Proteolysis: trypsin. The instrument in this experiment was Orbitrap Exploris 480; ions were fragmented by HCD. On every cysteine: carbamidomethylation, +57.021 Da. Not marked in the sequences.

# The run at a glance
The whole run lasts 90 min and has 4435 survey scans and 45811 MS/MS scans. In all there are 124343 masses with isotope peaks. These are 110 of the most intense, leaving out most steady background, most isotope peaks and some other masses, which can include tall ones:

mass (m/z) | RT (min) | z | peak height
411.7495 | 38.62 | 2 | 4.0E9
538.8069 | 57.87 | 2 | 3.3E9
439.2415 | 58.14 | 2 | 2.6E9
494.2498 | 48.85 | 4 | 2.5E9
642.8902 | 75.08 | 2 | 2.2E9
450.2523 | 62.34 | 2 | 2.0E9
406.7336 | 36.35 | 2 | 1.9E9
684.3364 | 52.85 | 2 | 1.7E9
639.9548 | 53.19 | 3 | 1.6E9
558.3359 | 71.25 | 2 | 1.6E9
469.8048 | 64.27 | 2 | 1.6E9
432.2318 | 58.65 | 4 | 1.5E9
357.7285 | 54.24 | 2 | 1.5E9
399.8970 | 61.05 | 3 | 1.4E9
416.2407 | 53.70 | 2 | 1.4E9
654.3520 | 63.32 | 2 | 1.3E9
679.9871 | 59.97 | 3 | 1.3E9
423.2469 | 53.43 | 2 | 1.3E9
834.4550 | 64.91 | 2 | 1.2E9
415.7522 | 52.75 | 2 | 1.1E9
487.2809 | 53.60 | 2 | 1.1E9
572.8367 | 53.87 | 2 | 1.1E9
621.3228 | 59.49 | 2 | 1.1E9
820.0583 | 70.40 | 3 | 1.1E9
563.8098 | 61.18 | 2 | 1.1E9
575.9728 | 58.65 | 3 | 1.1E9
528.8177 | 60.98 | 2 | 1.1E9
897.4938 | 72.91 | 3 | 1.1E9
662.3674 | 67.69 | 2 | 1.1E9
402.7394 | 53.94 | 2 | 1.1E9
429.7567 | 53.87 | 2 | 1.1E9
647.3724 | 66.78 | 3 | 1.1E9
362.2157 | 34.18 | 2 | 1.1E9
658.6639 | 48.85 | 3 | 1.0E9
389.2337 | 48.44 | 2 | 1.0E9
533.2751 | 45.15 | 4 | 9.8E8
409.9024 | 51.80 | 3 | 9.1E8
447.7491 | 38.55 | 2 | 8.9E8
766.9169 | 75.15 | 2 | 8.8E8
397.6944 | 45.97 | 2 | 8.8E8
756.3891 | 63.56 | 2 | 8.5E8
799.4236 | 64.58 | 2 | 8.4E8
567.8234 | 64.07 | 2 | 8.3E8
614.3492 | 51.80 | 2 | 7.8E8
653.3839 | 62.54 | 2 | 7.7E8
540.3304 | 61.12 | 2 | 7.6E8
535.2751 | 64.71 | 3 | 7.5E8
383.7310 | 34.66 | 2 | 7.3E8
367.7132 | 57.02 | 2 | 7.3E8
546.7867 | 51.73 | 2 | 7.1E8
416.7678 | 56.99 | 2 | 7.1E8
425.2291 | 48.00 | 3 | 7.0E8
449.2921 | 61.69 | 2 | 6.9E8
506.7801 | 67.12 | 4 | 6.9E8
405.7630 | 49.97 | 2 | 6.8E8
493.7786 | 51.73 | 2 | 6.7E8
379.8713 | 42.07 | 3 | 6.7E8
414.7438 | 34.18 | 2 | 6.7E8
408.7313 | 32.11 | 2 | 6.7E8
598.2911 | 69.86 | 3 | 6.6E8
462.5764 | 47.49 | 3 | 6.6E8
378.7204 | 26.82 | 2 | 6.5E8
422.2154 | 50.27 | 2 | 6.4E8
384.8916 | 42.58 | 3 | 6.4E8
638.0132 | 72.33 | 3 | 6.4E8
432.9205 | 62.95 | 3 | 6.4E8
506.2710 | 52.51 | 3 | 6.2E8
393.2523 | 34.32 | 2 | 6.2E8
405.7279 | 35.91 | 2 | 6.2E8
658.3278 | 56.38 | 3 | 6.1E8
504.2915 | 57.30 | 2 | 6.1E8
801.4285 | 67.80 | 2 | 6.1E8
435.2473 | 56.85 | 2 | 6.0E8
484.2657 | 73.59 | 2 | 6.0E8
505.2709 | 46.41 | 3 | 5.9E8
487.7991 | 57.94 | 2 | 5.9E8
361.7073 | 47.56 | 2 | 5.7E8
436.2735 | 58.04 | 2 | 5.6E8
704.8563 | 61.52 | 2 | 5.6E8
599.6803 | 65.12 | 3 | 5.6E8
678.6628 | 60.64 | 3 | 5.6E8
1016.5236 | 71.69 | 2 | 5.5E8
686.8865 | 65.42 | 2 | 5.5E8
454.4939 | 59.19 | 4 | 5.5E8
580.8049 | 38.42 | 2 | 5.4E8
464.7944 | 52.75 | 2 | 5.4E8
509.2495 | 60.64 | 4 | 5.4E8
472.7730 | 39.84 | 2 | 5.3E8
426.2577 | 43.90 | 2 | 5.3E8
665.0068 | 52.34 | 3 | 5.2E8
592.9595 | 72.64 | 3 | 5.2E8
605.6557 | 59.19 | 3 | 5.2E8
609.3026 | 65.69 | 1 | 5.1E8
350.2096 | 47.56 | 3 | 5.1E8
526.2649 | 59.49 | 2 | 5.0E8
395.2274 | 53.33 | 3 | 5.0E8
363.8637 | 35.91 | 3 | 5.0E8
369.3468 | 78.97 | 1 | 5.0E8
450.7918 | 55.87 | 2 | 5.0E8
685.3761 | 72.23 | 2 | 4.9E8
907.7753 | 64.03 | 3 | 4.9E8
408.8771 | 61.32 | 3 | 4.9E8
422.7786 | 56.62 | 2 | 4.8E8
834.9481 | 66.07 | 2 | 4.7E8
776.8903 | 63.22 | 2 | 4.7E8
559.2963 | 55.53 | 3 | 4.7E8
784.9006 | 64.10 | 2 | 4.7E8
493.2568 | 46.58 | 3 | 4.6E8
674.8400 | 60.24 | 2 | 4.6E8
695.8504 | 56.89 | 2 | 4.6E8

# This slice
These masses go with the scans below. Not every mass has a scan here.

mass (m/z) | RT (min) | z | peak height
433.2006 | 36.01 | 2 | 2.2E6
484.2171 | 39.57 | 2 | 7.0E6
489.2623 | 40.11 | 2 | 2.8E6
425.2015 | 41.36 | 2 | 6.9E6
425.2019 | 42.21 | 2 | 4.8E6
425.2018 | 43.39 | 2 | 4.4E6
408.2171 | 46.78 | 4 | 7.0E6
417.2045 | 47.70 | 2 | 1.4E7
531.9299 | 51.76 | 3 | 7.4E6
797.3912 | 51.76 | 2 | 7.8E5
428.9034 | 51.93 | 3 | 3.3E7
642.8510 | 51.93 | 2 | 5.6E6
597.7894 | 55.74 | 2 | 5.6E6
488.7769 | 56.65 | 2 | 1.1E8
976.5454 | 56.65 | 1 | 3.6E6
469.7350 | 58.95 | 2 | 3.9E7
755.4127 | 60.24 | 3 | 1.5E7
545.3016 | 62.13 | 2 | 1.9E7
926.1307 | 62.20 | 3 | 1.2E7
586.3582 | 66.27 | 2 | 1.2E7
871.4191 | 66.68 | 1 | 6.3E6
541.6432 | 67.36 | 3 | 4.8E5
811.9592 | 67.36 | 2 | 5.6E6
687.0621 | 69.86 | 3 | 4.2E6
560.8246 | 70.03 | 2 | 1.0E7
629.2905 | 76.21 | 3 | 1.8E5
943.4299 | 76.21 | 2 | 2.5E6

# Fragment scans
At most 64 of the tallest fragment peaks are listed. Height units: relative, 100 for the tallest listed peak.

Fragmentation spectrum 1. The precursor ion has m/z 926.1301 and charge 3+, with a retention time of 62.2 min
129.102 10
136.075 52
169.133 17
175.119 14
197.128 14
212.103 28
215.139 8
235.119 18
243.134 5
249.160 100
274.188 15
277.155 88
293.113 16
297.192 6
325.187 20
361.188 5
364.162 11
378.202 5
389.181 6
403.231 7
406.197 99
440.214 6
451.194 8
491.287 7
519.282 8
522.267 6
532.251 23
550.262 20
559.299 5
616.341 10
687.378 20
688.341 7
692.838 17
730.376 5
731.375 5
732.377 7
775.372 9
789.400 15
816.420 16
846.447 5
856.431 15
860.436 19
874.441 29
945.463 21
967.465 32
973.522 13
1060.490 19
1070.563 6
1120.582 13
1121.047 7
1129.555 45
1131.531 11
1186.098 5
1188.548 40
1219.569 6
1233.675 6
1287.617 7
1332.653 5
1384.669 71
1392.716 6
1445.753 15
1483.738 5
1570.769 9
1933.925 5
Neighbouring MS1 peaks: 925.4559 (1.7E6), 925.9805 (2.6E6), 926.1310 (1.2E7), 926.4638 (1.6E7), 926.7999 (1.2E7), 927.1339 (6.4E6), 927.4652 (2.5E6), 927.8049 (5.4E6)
Peptide call: LYEIPNIPHESVPVGADEEANVEVR
How sure: secure, 99%
Peak identities: [(136.075, "imm. Y"), (169.133, "internal VP-CO"), (175.119, "y1+"), (197.128, "internal VP"), (212.103, "internal PN"), (215.139, "internal EI-CO"), (235.119, "internal PH"), (243.134, "internal EI"), (249.160, "a2+"), (274.188, "y2+"), (277.155, "b2+"), (293.113, "internal YE"), (325.187, "internal IPN"), (364.162, "internal PHE"), (378.202, "a3+"), (403.231, "y3+"), (406.197, "b3+"), (440.214, "internal PVGAD"), (451.194, "internal PHES"), (491.287, "a4+"), (519.282, "b4+"), (550.262, "internal PHESV"), (559.299, "internal PNIPH"), (687.378, "y6+"), (688.341, "b12-NH3++"), (692.838, "y13++"), (730.376, "b6+"), (816.420, "y7+"), (945.463, "y8+"), (967.465, "y18++"), (1060.490, "y9+"), (1121.047, "y21-NH3++"), (1129.555, "y21++"), (1131.531, "y10+"), (1186.098, "y22++"), (1188.548, "y11+"), (1287.617, "y12+"), (1384.669, "y13+"), (1392.716, "b12+"), (1483.738, "y14+"), (1570.769, "y15+"), (1933.925, "y18+")]

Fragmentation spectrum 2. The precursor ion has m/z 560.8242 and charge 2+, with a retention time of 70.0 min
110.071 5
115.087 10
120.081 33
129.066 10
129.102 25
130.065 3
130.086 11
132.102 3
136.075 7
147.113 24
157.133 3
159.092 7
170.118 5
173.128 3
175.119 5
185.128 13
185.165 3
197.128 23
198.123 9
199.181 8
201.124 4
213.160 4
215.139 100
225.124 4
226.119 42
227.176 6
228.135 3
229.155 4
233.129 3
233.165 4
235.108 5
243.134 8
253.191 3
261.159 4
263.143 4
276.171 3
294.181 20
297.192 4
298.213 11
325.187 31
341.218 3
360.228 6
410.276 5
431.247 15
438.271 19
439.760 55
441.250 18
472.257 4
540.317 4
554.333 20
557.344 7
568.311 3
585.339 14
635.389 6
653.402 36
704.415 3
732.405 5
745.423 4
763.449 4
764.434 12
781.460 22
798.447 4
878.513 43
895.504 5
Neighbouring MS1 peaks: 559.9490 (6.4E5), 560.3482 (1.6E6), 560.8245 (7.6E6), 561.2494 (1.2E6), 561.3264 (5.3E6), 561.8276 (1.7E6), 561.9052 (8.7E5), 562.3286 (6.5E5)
Peptide call: EIPQVLFFK
How sure: secure, 99%
Peak identities: [(120.081, "imm. F"), (129.102, "y1-H2O+"), (130.086, "y1-NH3+"), (147.113, "y1+"), (185.165, "internal VL-CO"), (198.123, "internal PQ-CO"), (213.160, "internal VL"), (215.139, "a2+"), (225.124, "b2-H2O+"), (226.119, "internal PQ"), (228.135, "internal QV"), (233.165, "internal LF-CO"), (243.134, "b2+"), (261.159, "internal LF"), (276.171, "y2-H2O+"), (294.181, "y2+"), (325.187, "internal PQV"), (341.218, "internal QVL"), (360.228, "internal VLF"), (431.247, "y7-NH3++"), (438.271, "internal IPQV"), (439.760, "y7++"), (441.250, "y3+"), (554.333, "y4+"), (585.339, "internal PQVLF"), (653.402, "y5+"), (732.405, "internal PQVLFF"), (764.434, "y6-NH3+"), (781.460, "y6+"), (878.513, "y7+")]

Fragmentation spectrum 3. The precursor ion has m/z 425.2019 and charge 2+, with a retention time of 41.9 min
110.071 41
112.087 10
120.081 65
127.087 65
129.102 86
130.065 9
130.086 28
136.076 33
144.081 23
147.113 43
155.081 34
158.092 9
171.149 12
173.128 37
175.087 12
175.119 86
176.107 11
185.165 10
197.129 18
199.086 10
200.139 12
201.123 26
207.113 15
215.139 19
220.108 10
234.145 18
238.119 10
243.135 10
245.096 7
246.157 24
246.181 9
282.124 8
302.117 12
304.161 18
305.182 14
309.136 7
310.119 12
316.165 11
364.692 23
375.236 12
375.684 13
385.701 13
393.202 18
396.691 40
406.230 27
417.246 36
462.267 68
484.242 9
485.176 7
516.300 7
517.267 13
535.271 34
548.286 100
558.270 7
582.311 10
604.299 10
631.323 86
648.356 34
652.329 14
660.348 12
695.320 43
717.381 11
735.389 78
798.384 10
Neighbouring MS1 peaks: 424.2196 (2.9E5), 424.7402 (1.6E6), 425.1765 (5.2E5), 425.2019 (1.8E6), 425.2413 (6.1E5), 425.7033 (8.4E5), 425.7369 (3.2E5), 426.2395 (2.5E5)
Peptide call: GPM(+15.99)MLER
How sure: secure, 99%
Peak identities: [(112.087, "imm. R-NH3"), (127.087, "a2+"), (155.081, "b2+"), (158.092, "y1-NH3+"), (175.119, "y1+"), (238.119, "b3-CH4SO+"), (302.117, "b3+"), (304.161, "y2+"), (364.692, "y6-CH4SO++"), (393.202, "precursor-CH4SO++"), (396.691, "y6++"), (417.246, "y3+"), (548.286, "y4+"), (631.323, "y5-CH4SO+"), (695.320, "y5+")]

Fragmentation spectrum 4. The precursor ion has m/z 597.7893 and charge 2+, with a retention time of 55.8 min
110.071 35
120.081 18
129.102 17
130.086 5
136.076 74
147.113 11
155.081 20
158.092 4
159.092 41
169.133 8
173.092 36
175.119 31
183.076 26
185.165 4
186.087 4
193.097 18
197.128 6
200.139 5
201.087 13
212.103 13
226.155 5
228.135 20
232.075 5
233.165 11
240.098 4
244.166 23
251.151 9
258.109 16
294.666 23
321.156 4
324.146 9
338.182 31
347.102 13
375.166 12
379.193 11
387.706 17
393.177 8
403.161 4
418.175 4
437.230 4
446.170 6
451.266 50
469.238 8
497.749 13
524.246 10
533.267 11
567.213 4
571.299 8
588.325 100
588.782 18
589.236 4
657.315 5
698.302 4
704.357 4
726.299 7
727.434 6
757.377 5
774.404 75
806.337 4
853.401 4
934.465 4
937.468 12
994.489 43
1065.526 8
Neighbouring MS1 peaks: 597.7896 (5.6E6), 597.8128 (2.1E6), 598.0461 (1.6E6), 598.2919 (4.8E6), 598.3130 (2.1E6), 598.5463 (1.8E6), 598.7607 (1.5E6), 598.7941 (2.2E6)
Peptide call: EAGYWHLYR
How sure: secure, 99%
Peak identities: [(110.071, "imm. H"), (136.076, "imm. Y"), (158.092, "y1-NH3+"), (159.092, "imm. W"), (173.092, "a2+"), (175.119, "y1+"), (183.076, "b2-H2O+"), (201.087, "b2+"), (240.098, "b3-H2O+"), (251.151, "internal HL"), (258.109, "b3+"), (294.666, "y4++"), (321.156, "y2-NH3+"), (324.146, "internal WH"), (338.182, "y2+"), (379.193, "y5-NH3++"), (387.706, "y5++"), (403.161, "b4-H2O+"), (437.230, "internal WHL"), (451.266, "y3+"), (469.238, "y6++"), (497.749, "y7++"), (533.267, "y8++"), (571.299, "y4-NH3+"), (588.325, "y4+"), (588.782, "precursor-H2O++"), (589.236, "b5-H2O+"), (726.299, "b6-H2O+"), (757.377, "y5-NH3+"), (774.404, "y5+"), (937.468, "y6+"), (994.489, "y7+"), (1065.526, "y8+")]

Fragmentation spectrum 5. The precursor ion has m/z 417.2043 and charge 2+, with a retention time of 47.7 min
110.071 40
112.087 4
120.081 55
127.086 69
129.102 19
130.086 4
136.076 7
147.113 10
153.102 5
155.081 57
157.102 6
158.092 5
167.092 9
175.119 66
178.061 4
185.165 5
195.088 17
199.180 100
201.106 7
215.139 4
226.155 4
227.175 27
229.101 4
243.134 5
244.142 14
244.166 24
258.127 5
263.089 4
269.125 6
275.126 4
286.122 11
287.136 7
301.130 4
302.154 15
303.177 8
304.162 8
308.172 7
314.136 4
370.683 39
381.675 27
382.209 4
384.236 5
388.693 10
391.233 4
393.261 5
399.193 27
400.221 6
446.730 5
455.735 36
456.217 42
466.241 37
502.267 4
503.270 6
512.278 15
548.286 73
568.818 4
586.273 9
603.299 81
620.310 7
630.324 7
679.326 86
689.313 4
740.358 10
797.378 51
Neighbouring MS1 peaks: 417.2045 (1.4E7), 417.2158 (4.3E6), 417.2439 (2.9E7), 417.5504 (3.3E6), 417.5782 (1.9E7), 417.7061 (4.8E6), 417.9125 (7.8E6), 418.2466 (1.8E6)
Relative to scan 3, this peptide measures about 16.00 Da lighter. Shared peaks include scan 3's b2+, y1+, y2+ and y4+. Moved by the same mass, divided by the ion's charge: that scan's b3+ to 286.122, y5+ to 679.326, y6++ to 388.693.
Peptide call: GPMMLER
How sure: probable, 90%
Peak identities: [(112.087, "imm. R-NH3"), (127.086, "a2+"), (155.081, "b2+"), (158.092, "y1-NH3+"), (175.119, "y1+"), (258.127, "a3+"), (286.122, "b3+"), (287.136, "y2-NH3+"), (304.162, "y2+"), (388.693, "y6++"), (400.221, "y3-NH3+"), (548.286, "y4+"), (679.326, "y5+")]

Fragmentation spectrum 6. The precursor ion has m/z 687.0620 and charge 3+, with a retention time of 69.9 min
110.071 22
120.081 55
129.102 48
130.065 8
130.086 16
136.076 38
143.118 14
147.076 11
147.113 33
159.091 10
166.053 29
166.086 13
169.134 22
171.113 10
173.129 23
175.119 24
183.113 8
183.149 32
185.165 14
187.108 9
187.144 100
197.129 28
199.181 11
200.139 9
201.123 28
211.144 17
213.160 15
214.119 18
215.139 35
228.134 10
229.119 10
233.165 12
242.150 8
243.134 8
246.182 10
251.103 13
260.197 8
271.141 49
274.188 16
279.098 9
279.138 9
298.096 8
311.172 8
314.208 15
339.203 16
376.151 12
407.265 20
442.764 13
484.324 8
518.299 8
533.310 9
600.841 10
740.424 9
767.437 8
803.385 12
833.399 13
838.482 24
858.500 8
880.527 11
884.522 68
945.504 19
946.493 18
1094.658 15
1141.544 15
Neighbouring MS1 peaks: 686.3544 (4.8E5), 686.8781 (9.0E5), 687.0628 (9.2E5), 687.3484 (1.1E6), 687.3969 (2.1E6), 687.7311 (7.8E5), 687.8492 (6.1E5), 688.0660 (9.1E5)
Peptide call: VNGLPVVNEQHLLIGMVVK
How sure: probable, 90%
Peak identities: [(110.071, "imm. H"), (129.102, "y1-H2O+"), (130.086, "y1-NH3+"), (147.113, "y1+"), (173.129, "y3++"), (214.119, "b2+"), (246.182, "y2+"), (271.141, "b3+"), (533.310, "y5+"), (740.424, "y13++"), (838.482, "y15++")]

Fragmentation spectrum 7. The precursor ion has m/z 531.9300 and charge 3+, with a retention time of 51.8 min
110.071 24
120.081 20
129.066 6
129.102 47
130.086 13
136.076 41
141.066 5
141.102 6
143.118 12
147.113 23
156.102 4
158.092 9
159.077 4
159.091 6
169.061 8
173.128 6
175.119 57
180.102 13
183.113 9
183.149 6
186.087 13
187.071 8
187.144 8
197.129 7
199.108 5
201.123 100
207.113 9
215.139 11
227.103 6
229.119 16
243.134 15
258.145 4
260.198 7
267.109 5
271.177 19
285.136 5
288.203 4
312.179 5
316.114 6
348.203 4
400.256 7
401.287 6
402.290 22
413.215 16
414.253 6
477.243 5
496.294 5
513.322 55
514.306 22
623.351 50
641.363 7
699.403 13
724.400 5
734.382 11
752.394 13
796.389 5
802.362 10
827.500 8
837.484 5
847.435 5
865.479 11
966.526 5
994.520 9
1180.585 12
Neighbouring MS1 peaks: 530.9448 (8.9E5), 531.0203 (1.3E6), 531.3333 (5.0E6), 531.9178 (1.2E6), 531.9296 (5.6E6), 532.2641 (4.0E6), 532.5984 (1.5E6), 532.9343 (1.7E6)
Peptide call: DLGQGEELEPLHEK
How sure: secure, 99%
Peak identities: [(110.071, "imm. H"), (129.102, "y1-H2O+"), (130.086, "y1-NH3+"), (147.113, "y1+"), (201.123, "a2+"), (207.113, "y3++"), (229.119, "b2+"), (258.145, "a3+"), (312.179, "y5++"), (316.114, "internal GEE"), (348.203, "internal PLH"), (413.215, "y3+"), (477.243, "internal EPLH"), (623.351, "y5+"), (734.382, "y6-H2O+"), (752.394, "y6+"), (865.479, "y7+"), (994.520, "y8+"), (1180.585, "y10+")]

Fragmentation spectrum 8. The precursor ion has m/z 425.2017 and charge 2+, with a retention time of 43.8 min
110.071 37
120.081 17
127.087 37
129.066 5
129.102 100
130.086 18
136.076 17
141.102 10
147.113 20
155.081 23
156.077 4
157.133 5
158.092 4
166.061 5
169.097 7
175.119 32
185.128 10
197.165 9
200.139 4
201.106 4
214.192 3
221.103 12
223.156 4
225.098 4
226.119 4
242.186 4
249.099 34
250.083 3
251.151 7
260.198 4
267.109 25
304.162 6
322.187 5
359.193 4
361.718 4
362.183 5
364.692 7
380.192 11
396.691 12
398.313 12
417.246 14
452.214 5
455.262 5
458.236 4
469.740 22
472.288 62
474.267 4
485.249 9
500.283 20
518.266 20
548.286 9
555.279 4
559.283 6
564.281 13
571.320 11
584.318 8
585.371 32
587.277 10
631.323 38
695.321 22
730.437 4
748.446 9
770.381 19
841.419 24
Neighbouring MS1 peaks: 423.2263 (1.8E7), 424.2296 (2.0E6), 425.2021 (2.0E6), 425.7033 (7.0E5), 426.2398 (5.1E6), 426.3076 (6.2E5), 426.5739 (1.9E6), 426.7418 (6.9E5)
The same precursor as scan 3, but 2 min later. A modification may sit on another residue here, which would move the fragments between the two sites. Shared peaks include that scan's b2+, y1+, y2+, y3+, y5+ and y6++.
Peptide call: GPMM(+15.99)LER
How sure: favoured, 75%
Runners-up: GPM(+15.99)MLER, outside chance, 25%
Same sequence; the site is what is uncertain.
Peak identities under the best match: [(127.087, "a2+"), (155.081, "b2+"), (158.092, "y1-NH3+"), (175.119, "y1+"), (304.162, "y2+"), (364.692, "y6-CH4SO++"), (396.691, "y6++"), (417.246, "y3+"), (500.283, "y4-CH4SO+"), (564.281, "y4+"), (631.323, "y5-CH4SO+"), (695.321, "y5+")]

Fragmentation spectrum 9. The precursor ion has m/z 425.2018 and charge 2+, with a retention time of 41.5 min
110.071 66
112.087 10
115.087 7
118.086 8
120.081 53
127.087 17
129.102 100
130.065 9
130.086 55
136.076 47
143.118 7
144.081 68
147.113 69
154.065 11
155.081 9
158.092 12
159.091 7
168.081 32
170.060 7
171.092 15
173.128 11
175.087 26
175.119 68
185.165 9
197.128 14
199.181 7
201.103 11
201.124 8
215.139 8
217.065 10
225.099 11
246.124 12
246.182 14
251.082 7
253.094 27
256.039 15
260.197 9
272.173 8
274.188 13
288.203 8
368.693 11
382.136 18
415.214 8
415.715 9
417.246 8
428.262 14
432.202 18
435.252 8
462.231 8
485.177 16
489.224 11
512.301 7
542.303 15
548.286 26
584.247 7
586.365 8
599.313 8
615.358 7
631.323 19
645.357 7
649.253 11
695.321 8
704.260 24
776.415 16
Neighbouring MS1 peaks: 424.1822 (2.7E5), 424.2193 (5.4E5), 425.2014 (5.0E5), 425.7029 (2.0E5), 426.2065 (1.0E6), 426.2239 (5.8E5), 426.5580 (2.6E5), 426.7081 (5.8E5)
Same precursor as scan 3 and at about the same time. Recurring here: scan 3's b2+, y1+, y3+, y4+ and y5+.
Peptide call: GPM(+15.99)MLER
How sure: probable, 90%
Peak identities: [(112.087, "imm. R-NH3"), (127.087, "a2+"), (155.081, "b2+"), (158.092, "y1-NH3+"), (175.119, "y1+"), (417.246, "y3+"), (548.286, "y4+"), (631.323, "y5-CH4SO+"), (695.321, "y5+")]

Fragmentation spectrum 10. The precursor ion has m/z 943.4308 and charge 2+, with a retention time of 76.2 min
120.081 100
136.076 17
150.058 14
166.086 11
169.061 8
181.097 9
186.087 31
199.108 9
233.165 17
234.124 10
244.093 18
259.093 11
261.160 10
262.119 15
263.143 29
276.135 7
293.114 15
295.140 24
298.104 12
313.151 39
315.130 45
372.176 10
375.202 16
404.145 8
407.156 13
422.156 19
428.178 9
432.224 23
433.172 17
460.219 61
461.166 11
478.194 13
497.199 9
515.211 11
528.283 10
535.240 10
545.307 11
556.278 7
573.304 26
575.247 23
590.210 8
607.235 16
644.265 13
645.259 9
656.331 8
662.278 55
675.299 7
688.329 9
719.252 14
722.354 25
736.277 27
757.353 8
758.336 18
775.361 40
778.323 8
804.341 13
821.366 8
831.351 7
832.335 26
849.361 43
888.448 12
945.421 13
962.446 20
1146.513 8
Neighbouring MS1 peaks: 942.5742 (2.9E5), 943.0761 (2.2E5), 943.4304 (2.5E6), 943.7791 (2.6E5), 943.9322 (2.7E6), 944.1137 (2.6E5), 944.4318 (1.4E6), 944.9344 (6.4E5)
Peptide call: ANEYEELISDPTNFIM
How sure: probable, 95%
Peak identities: [(120.081, "imm. F"), (136.076, "imm. Y"), (150.058, "y1+"), (169.061, "b2-NH3+"), (181.097, "internal PT-H2O"), (186.087, "b2+"), (199.108, "internal PT"), (233.165, "internal FI-CO"), (234.124, "internal NF-CO"), (244.093, "internal NE"), (259.093, "internal EE"), (261.160, "internal FI"), (262.119, "internal NF"), (263.143, "y2+"), (293.114, "internal EY"), (295.140, "internal PTN-H2O"), (298.104, "b3-NH3+"), (313.151, "internal PTN"), (315.130, "b3+"), (372.176, "internal EEL"), (375.202, "internal NFI"), (404.145, "internal EYE-H2O"), (407.156, "internal NEY"), (422.156, "internal EYE"), (428.178, "internal DPTN"), (460.219, "internal PTNF"), (461.166, "b4-NH3+"), (478.194, "b4+"), (535.240, "internal YEEL"), (573.304, "internal PTNFI"), (590.210, "b5-NH3+"), (607.235, "b5+"), (719.252, "b6-NH3+"), (722.354, "y6+"), (736.277, "b6+"), (821.366, "a7+"), (831.351, "b7-H2O+"), (832.335, "b7-NH3+"), (849.361, "b7+"), (945.421, "b8-NH3+"), (962.446, "b8+")]

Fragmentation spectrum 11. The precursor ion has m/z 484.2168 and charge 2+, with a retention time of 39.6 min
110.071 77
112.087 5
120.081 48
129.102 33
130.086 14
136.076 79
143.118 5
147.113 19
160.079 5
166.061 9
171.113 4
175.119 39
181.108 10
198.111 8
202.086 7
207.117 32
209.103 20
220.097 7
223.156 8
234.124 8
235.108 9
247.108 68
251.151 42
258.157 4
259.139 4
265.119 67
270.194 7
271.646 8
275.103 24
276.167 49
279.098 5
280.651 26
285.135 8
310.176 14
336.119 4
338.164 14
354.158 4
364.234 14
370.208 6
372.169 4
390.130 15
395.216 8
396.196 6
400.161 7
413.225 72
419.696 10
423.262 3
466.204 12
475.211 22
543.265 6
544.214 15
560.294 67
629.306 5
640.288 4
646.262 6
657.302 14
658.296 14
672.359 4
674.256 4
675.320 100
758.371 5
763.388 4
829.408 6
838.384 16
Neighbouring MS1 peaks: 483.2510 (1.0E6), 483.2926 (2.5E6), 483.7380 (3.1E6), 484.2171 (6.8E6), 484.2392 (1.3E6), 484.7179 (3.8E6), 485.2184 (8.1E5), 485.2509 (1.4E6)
Peptide call: EYDFHTR
How sure: secure, 99%
Peak identities: [(110.071, "imm. H"), (112.087, "imm. R-NH3"), (120.081, "imm. F"), (136.076, "imm. Y"), (175.119, "y1+"), (258.157, "y2-H2O+"), (259.139, "y2-NH3+"), (265.119, "a2+"), (271.646, "y4-H2O++"), (275.103, "b2-H2O+"), (276.167, "y2+"), (279.098, "internal YD"), (280.651, "y4++"), (285.135, "internal FH"), (338.164, "y5++"), (390.130, "b3-H2O+"), (395.216, "y3-H2O+"), (396.196, "y3-NH3+"), (400.161, "internal DFH"), (413.225, "y3+"), (419.696, "y6++"), (475.211, "precursor-H2O++"), (543.265, "y4-NH3+"), (560.294, "y4+"), (658.296, "y5-NH3+"), (674.256, "b5-H2O+"), (675.320, "y5+"), (838.384, "y6+")]
Probable co-eluting peptide: HAYGDIYK, 2+, precursor 483.74. Ions: y1+ 147.113, b2+ 209.103, y2+ 310.176, b3+ 372.169, y3+ 423.262, b5+ 544.214, b6+ 657.302, y6+ 758.371, y7+ 829.408

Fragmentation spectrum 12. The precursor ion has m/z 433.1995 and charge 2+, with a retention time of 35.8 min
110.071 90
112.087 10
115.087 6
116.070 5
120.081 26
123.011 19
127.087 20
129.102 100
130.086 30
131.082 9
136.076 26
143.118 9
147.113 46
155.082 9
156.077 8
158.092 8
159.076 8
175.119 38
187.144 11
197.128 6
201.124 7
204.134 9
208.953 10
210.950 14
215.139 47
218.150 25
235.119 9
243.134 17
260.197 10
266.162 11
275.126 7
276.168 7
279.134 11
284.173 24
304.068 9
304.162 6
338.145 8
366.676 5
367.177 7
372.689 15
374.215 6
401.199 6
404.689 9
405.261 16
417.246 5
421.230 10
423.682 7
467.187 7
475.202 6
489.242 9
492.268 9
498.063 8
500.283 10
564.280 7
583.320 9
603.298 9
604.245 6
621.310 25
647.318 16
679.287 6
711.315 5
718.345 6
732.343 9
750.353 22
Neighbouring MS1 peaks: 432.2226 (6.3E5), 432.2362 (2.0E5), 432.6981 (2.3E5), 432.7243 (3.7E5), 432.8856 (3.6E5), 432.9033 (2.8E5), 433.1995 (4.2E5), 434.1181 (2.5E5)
Against scan 3, this peptide measures about 16.00 Da heavier. Recurring here: that scan's b2+, y1+, y2+ and y3+. Moved by the same mass, divided by the ion's charge: scan 3's y4+ to 564.280, y5+ to 711.315, y6++ to 404.689.
Peptide call: GPM(+15.99)M(+15.99)LER
How sure: probable, 90%
Peak identities: [(112.087, "imm. R-NH3"), (127.087, "a2+"), (155.082, "b2+"), (158.092, "y1-NH3+"), (175.119, "y1+"), (304.162, "y2+"), (372.689, "y6-CH4SO++"), (401.199, "precursor-CH4SO++"), (404.689, "y6++"), (417.246, "y3+"), (500.283, "y4-CH4SO+"), (564.280, "y4+"), (647.318, "y5-CH4SO+"), (711.315, "y5+")]

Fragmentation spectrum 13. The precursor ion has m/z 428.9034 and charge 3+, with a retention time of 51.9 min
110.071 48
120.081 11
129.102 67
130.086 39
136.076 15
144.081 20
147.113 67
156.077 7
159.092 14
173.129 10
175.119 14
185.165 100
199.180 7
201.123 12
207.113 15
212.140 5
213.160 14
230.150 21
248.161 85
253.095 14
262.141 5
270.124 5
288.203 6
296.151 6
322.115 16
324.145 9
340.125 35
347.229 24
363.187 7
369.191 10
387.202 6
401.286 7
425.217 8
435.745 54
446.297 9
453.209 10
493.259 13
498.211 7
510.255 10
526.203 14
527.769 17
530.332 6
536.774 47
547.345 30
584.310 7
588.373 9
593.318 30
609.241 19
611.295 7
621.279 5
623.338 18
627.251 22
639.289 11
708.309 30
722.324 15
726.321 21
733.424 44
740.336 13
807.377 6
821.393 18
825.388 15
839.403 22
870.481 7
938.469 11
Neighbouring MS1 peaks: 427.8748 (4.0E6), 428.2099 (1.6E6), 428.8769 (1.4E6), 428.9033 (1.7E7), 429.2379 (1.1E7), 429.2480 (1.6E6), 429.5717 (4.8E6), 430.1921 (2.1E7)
Peptide call: VLSDHWTVVTK
How sure: secure, 99%
Peak identities: [(110.071, "imm. H"), (129.102, "y1-H2O+"), (130.086, "y1-NH3+"), (147.113, "y1+"), (159.092, "imm. W"), (173.129, "internal LS-CO"), (185.165, "a2+"), (201.123, "internal LS"), (213.160, "b2+"), (230.150, "y2-H2O+"), (248.161, "y2+"), (253.095, "internal DH"), (296.151, "internal HW-CO"), (322.115, "internal SDH-H2O"), (324.145, "internal HW"), (340.125, "internal SDH"), (347.229, "y3+"), (369.191, "internal WTV-H2O"), (387.202, "internal WTV"), (435.745, "y7++"), (446.297, "y4+"), (453.209, "internal LSDH"), (493.259, "y8++"), (526.203, "internal SDHW"), (527.769, "y9-H2O++"), (536.774, "y9++"), (547.345, "y5+"), (584.310, "y10-H2O++"), (593.318, "y10++"), (733.424, "y6+"), (821.393, "b7-H2O+"), (839.403, "b7+"), (870.481, "y7+"), (938.469, "b8+")]

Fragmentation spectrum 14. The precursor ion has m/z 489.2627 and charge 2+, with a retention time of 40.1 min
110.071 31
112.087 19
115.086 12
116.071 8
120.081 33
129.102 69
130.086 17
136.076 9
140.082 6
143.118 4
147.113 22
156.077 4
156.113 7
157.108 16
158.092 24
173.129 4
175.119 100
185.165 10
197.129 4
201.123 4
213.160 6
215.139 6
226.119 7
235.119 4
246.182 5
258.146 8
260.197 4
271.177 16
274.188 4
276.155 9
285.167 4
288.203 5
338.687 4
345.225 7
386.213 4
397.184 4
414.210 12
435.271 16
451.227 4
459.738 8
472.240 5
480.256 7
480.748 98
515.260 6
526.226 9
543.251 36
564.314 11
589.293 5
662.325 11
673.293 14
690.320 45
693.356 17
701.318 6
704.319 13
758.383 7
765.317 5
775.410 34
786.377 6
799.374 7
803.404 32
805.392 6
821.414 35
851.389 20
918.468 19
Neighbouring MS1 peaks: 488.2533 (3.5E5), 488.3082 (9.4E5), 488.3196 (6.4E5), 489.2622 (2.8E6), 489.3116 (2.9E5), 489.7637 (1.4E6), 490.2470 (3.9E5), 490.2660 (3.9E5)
Peptide call: RQEEFLR
How sure: secure, 99%
Peak identities: [(112.087, "imm. R-NH3"), (120.081, "imm. F"), (157.108, "y1-H2O+"), (158.092, "y1-NH3+"), (175.119, "y1+"), (271.177, "y2-NH3+"), (285.167, "b2+"), (288.203, "y2+"), (386.213, "a3+"), (397.184, "b3-NH3+"), (414.210, "b3+"), (435.271, "y3+"), (480.256, "precursor-H2O++"), (480.748, "precursor-NH3++"), (515.260, "a4+"), (526.226, "b4-NH3+"), (543.251, "b4+"), (564.314, "y4+"), (662.325, "a5+"), (673.293, "b5-NH3+"), (690.320, "b5+"), (693.356, "y5+"), (775.410, "a6+"), (786.377, "b6-NH3+"), (803.404, "b6+"), (821.414, "y6+")]

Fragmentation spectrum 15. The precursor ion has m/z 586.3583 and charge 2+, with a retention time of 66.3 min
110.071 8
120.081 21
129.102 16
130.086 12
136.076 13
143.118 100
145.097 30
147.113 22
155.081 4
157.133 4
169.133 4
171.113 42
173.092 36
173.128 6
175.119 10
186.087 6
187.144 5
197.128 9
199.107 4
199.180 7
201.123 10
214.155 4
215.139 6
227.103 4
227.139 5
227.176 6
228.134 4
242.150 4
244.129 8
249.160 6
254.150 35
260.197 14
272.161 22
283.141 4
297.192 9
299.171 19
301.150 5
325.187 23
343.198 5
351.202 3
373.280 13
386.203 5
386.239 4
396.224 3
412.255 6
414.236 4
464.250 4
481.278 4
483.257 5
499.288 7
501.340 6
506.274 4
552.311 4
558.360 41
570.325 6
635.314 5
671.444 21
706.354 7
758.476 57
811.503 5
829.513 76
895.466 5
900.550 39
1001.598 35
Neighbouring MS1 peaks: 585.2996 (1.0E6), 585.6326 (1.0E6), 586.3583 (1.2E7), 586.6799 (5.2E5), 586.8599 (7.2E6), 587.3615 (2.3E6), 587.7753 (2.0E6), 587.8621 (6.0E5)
Peptide call: GITAASLGQLLK
How sure: secure, 99%
Peak identities: [(129.102, "y1-H2O+"), (130.086, "y1-NH3+"), (143.118, "a2+"), (145.097, "internal TA-CO"), (147.113, "y1+"), (155.081, "internal TA-H2O"), (171.113, "b2+"), (173.092, "internal TA"), (173.128, "internal SL-CO"), (186.087, "internal GQ"), (187.144, "internal IT-CO"), (197.128, "internal IT-H2O"), (199.180, "internal LL-CO"), (201.123, "internal SL"), (214.155, "internal QL-CO"), (215.139, "internal IT"), (227.176, "internal LL"), (242.150, "internal QL"), (244.129, "internal TAA"), (254.150, "b3-H2O+"), (260.197, "y2+"), (272.161, "b3+"), (299.171, "internal LGQ"), (325.187, "b4-H2O+"), (343.198, "b4+"), (373.280, "y3+"), (386.203, "internal SLGQ"), (386.239, "a5+"), (396.224, "b5-H2O+"), (412.255, "internal LGQL"), (414.236, "b5+"), (483.257, "b6-H2O+"), (501.340, "y4+"), (558.360, "y5+"), (671.444, "y6+"), (758.476, "y7+"), (811.503, "y8-H2O+"), (829.513, "y8+"), (900.550, "y9+"), (1001.598, "y10+")]

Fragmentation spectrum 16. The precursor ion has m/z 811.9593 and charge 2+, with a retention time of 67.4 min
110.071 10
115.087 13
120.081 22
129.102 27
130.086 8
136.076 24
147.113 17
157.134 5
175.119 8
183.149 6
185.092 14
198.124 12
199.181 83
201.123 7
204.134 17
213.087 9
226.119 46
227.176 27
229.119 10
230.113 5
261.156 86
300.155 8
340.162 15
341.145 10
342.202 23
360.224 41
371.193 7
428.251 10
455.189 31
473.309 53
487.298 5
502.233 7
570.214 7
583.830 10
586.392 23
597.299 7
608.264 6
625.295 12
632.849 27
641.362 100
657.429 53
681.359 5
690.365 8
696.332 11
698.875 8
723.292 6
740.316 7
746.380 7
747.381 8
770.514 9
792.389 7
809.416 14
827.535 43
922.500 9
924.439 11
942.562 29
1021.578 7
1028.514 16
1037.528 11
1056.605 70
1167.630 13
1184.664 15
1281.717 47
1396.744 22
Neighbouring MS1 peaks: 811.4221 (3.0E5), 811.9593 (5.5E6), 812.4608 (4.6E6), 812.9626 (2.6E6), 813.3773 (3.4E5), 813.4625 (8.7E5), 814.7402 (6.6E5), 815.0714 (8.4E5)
Peptide call: IIDPQNDGIAILVGGK
How sure: secure, 99%
Peak identities: [(129.102, "y1-H2O+"), (130.086, "y1-NH3+"), (147.113, "y1+"), (185.092, "internal DP-CO"), (198.124, "internal PQ-CO"), (199.181, "a2+"), (201.123, "internal ID-CO"), (204.134, "y2+"), (213.087, "internal DP"), (226.119, "internal PQ"), (227.176, "b2+"), (229.119, "internal ID"), (261.156, "y3+"), (340.162, "internal PQN"), (341.145, "internal DPQ"), (342.202, "b3+"), (360.224, "y4+"), (455.189, "internal DPQN"), (473.309, "y5+"), (583.830, "y12-H2O++"), (586.392, "y6+"), (625.295, "internal PQNDGI"), (632.849, "y13-NH3++"), (641.362, "y13++"), (657.429, "y7+"), (681.359, "b6+"), (690.365, "y14-NH3++"), (698.875, "y14++"), (770.514, "y8+"), (827.535, "y9+"), (942.562, "y10+"), (1037.528, "b10+"), (1056.605, "y11+"), (1167.630, "y12-NH3+"), (1184.664, "y12+"), (1281.717, "y13+"), (1396.744, "y14+")]

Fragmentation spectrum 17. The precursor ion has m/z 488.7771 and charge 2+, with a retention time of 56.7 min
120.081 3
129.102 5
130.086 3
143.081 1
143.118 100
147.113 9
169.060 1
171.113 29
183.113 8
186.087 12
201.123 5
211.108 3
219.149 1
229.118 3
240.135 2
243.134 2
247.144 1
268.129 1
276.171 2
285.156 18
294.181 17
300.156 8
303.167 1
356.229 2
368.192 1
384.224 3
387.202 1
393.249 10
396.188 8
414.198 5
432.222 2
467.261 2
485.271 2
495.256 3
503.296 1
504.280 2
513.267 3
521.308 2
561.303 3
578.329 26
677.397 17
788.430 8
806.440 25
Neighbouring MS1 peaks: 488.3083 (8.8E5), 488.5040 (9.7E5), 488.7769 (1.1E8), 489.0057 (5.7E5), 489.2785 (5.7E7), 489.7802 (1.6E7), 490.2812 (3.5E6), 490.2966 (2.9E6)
Peptide call: GIEVGQVFK
How sure: secure, 99%
Peak identities: [(120.081, "imm. F"), (129.102, "y1-H2O+"), (130.086, "y1-NH3+"), (143.118, "a2+"), (147.113, "y1+"), (171.113, "b2+"), (186.087, "internal GQ"), (201.123, "internal EV-CO"), (211.108, "internal EV-H2O"), (219.149, "internal VF-CO"), (229.118, "internal EV"), (243.134, "internal IE"), (247.144, "internal VF"), (276.171, "y2-H2O+"), (285.156, "internal VGQ"), (294.181, "y2+"), (300.156, "b3+"), (384.224, "internal VGQV"), (393.249, "y3+"), (414.198, "internal EVGQ"), (432.222, "internal GQVF"), (503.296, "y4-H2O+"), (504.280, "y4-NH3+"), (521.308, "y4+"), (561.303, "y5-NH3+"), (578.329, "y5+"), (677.397, "y6+"), (788.430, "y7-H2O+"), (806.440, "y7+")]

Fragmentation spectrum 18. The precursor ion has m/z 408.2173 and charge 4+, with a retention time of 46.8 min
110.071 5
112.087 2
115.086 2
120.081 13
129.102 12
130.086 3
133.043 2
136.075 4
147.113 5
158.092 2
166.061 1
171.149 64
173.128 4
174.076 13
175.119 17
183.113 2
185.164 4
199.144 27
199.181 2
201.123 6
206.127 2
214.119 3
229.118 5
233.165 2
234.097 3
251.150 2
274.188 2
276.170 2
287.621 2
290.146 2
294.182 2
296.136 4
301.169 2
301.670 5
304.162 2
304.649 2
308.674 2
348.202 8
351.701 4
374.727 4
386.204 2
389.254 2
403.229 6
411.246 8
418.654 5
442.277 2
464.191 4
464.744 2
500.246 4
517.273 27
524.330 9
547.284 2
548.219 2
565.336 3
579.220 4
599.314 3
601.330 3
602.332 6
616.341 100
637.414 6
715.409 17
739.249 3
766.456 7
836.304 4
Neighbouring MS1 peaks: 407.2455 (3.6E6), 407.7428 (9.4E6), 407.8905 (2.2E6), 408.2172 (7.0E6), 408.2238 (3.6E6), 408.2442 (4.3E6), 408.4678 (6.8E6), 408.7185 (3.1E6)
Peptide call: no peptide assigned
Some peaks fit a peptide that may have been co-isolated: FKLPCDCER, 3+, precursor 408.86. Ions: y1+ 175.119, b2+ 276.170, y2+ 304.162, b3+ 389.254, y3+ 464.191, y4+ 579.220, y5+ 739.249, y6+ 836.304

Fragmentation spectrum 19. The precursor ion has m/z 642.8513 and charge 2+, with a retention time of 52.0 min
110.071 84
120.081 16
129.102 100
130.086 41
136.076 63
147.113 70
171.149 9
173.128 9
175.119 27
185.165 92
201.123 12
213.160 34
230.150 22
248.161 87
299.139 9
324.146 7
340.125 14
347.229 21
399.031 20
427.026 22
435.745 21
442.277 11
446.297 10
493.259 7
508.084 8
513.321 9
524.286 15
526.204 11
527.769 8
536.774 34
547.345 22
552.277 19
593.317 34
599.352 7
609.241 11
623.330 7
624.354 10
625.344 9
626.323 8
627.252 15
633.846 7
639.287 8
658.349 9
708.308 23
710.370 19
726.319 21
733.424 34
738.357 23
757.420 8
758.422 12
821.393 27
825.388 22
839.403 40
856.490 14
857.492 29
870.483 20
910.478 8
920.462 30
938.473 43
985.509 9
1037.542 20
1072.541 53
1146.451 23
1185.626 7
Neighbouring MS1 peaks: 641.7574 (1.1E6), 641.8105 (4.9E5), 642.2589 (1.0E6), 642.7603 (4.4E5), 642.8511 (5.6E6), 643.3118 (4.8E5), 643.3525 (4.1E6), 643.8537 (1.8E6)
Same neutral mass as scan 13, at another charge and at about the same time. Recurring here: that scan's y4+, y5+, y6+, y7+, y7++, y8++, y9++ and y10++.
Peptide call: VLSDHWTVVTK
How sure: secure, 99%
Peak identities: [(110.071, "imm. H"), (129.102, "y1-H2O+"), (130.086, "y1-NH3+"), (147.113, "y1+"), (173.128, "internal LS-CO"), (185.165, "a2+"), (201.123, "internal LS"), (213.160, "b2+"), (230.150, "y2-H2O+"), (248.161, "y2+"), (324.146, "internal HW"), (340.125, "internal SDH"), (347.229, "y3+"), (435.745, "y7++"), (446.297, "y4+"), (493.259, "y8++"), (524.286, "a5+"), (526.204, "internal SDHW"), (527.769, "y9-H2O++"), (536.774, "y9++"), (547.345, "y5+"), (552.277, "b5+"), (593.317, "y10++"), (633.846, "precursor-H2O++"), (733.424, "y6+"), (738.357, "b6+"), (821.393, "b7-H2O+"), (839.403, "b7+"), (870.483, "y7+"), (910.478, "a8+"), (920.462, "b8-H2O+"), (938.473, "b8+"), (985.509, "y8+"), (1037.542, "b9+"), (1072.541, "y9+"), (1185.626, "y10+")]

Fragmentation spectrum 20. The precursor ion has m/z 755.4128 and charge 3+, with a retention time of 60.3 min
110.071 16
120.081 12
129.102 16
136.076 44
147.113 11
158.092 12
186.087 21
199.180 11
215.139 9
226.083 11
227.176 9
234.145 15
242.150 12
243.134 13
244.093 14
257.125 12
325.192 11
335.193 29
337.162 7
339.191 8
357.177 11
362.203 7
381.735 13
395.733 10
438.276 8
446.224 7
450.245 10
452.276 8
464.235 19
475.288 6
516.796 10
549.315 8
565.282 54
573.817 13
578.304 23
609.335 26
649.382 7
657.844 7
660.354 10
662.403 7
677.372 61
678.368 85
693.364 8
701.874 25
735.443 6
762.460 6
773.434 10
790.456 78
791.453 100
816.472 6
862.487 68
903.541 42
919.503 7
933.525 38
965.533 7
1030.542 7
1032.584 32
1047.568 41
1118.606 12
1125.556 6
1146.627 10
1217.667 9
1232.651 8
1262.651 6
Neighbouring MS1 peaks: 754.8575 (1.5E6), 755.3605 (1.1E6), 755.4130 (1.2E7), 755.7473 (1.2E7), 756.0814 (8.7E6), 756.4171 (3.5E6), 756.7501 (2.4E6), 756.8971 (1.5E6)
Peptide call: LQAHQVLLENANAALLTETSK
How sure: secure, 99%
Peak identities: [(110.071, "imm. H"), (129.102, "y1-H2O+"), (147.113, "y1+"), (158.092, "internal NA-CO"), (186.087, "internal NA"), (199.180, "internal LL-CO"), (215.139, "internal LT"), (226.083, "internal EN-H2O"), (227.176, "internal LL"), (234.145, "y2+"), (242.150, "b2+"), (243.134, "internal LE"), (244.093, "internal EN"), (257.125, "internal ANA"), (335.193, "y3+"), (337.162, "internal QAH"), (339.191, "b6++"), (357.177, "internal LEN"), (395.733, "b7++"), (446.224, "y4-H2O+"), (450.245, "b4+"), (452.276, "b8++"), (464.235, "y4+"), (516.796, "b9++"), (565.282, "y5+"), (573.817, "b10++"), (578.304, "b5+"), (609.335, "b11++"), (649.382, "a6+"), (657.844, "b12-NH3++"), (677.372, "b6+"), (678.368, "y6+"), (693.364, "b13-NH3++"), (701.874, "b13++"), (762.460, "a7+"), (773.434, "b7-NH3+"), (790.456, "b7+"), (791.453, "y7+"), (862.487, "y8+"), (903.541, "b8+"), (933.525, "y9+"), (1030.542, "y10-NH3+"), (1032.584, "b9+"), (1047.568, "y10+"), (1118.606, "y11+"), (1146.627, "b10+"), (1217.667, "b11+"), (1232.651, "y12+")]

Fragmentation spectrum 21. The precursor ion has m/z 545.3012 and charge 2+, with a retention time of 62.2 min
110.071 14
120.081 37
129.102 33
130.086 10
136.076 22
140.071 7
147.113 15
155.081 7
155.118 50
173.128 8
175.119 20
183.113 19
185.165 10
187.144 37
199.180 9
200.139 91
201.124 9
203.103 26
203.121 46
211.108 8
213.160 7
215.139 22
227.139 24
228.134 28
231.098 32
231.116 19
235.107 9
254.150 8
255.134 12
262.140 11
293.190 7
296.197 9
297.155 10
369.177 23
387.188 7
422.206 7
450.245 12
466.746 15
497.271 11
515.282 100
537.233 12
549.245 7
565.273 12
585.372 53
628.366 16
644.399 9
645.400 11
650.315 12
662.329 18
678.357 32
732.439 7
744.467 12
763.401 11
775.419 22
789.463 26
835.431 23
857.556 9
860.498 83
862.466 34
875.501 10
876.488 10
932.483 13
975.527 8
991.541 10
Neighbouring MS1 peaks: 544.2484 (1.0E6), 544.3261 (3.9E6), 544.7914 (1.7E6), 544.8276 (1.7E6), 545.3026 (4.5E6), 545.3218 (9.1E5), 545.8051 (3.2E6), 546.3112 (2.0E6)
Peptide call: NLSFLPGVDK
How sure: secure, 99%
Peak identities: [(120.081, "imm. F"), (129.102, "y1-H2O+"), (130.086, "y1-NH3+"), (147.113, "y1+"), (200.139, "a2+"), (211.108, "b2-NH3+"), (228.134, "b2+"), (254.150, "internal PGV"), (262.140, "y2+"), (297.155, "b3-H2O+"), (369.177, "internal PGVD"), (497.271, "y5-H2O+"), (515.282, "y5+"), (628.366, "y6+"), (862.466, "y8+")]
Probable co-eluting peptide: VMAGFPVTIR, 2+, precursor 545.81. Ions: y1+ 175.119, b2+ 231.116, y5+ 585.372, y6+ 732.439, y7+ 789.463, y8+ 860.498, y9+ 991.541

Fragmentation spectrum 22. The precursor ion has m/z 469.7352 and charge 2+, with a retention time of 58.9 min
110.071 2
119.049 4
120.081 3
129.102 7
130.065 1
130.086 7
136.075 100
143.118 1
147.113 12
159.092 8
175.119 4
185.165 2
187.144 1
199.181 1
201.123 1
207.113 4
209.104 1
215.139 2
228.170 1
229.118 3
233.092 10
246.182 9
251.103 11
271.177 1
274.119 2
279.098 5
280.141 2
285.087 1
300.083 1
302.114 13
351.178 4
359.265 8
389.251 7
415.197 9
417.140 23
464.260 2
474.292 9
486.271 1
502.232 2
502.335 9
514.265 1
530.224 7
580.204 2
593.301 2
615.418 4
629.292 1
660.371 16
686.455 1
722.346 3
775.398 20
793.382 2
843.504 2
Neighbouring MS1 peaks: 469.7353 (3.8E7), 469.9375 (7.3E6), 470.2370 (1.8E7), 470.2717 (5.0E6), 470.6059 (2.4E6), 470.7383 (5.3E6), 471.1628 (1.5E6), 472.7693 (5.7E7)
Peptide call: YDWDLVK
How sure: secure, 99%
Peak identities: [(129.102, "y1-H2O+"), (130.086, "y1-NH3+"), (136.075, "imm. Y"), (147.113, "y1+"), (159.092, "imm. W"), (201.123, "internal DL-CO"), (228.170, "y2-H2O+"), (229.118, "internal DL"), (246.182, "y2+"), (251.103, "a2+"), (274.119, "internal DW-CO"), (279.098, "b2+"), (302.114, "internal DW"), (359.265, "y3+"), (415.197, "internal WDL"), (417.140, "internal DWD"), (474.292, "y4+"), (514.265, "internal WDLV"), (530.224, "internal DWDL"), (580.204, "b4+"), (660.371, "y5+"), (775.398, "y6+")]

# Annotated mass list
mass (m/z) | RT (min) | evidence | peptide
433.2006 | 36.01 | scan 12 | GPM(+15.99)M(+15.99)LER
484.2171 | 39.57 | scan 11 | EYDFHTR
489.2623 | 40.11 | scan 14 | RQEEFLR
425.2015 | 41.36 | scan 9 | GPM(+15.99)MLER
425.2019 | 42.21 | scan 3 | GPM(+15.99)MLER
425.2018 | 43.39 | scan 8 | GPMM(+15.99)LER (site uncertain)
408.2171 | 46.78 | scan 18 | unlabelled
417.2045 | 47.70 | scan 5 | GPMMLER
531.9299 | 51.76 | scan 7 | DLGQGEELEPLHEK
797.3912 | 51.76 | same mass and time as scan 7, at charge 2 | DLGQGEELEPLHEK
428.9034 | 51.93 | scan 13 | VLSDHWTVVTK
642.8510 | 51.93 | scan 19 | VLSDHWTVVTK
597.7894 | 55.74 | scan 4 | EAGYWHLYR
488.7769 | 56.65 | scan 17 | GIEVGQVFK
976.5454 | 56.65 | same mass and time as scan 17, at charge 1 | GIEVGQVFK
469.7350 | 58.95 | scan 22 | YDWDLVK
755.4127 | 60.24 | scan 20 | LQAHQVLLENANAALLTETSK
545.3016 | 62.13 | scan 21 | NLSFLPGVDK
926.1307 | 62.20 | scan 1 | LYEIPNIPHESVPVGADEEANVEVR
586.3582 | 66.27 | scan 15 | GITAASLGQLLK
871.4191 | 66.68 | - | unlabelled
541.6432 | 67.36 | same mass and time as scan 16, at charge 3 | IIDPQNDGIAILVGGK
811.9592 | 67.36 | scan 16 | IIDPQNDGIAILVGGK
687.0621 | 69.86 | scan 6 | VNGLPVVNEQHLLIGMVVK
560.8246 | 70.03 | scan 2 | EIPQVLFFK
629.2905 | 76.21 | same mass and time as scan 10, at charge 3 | ANEYEELISDPTNFIM
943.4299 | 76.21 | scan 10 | ANEYEELISDPTNFIM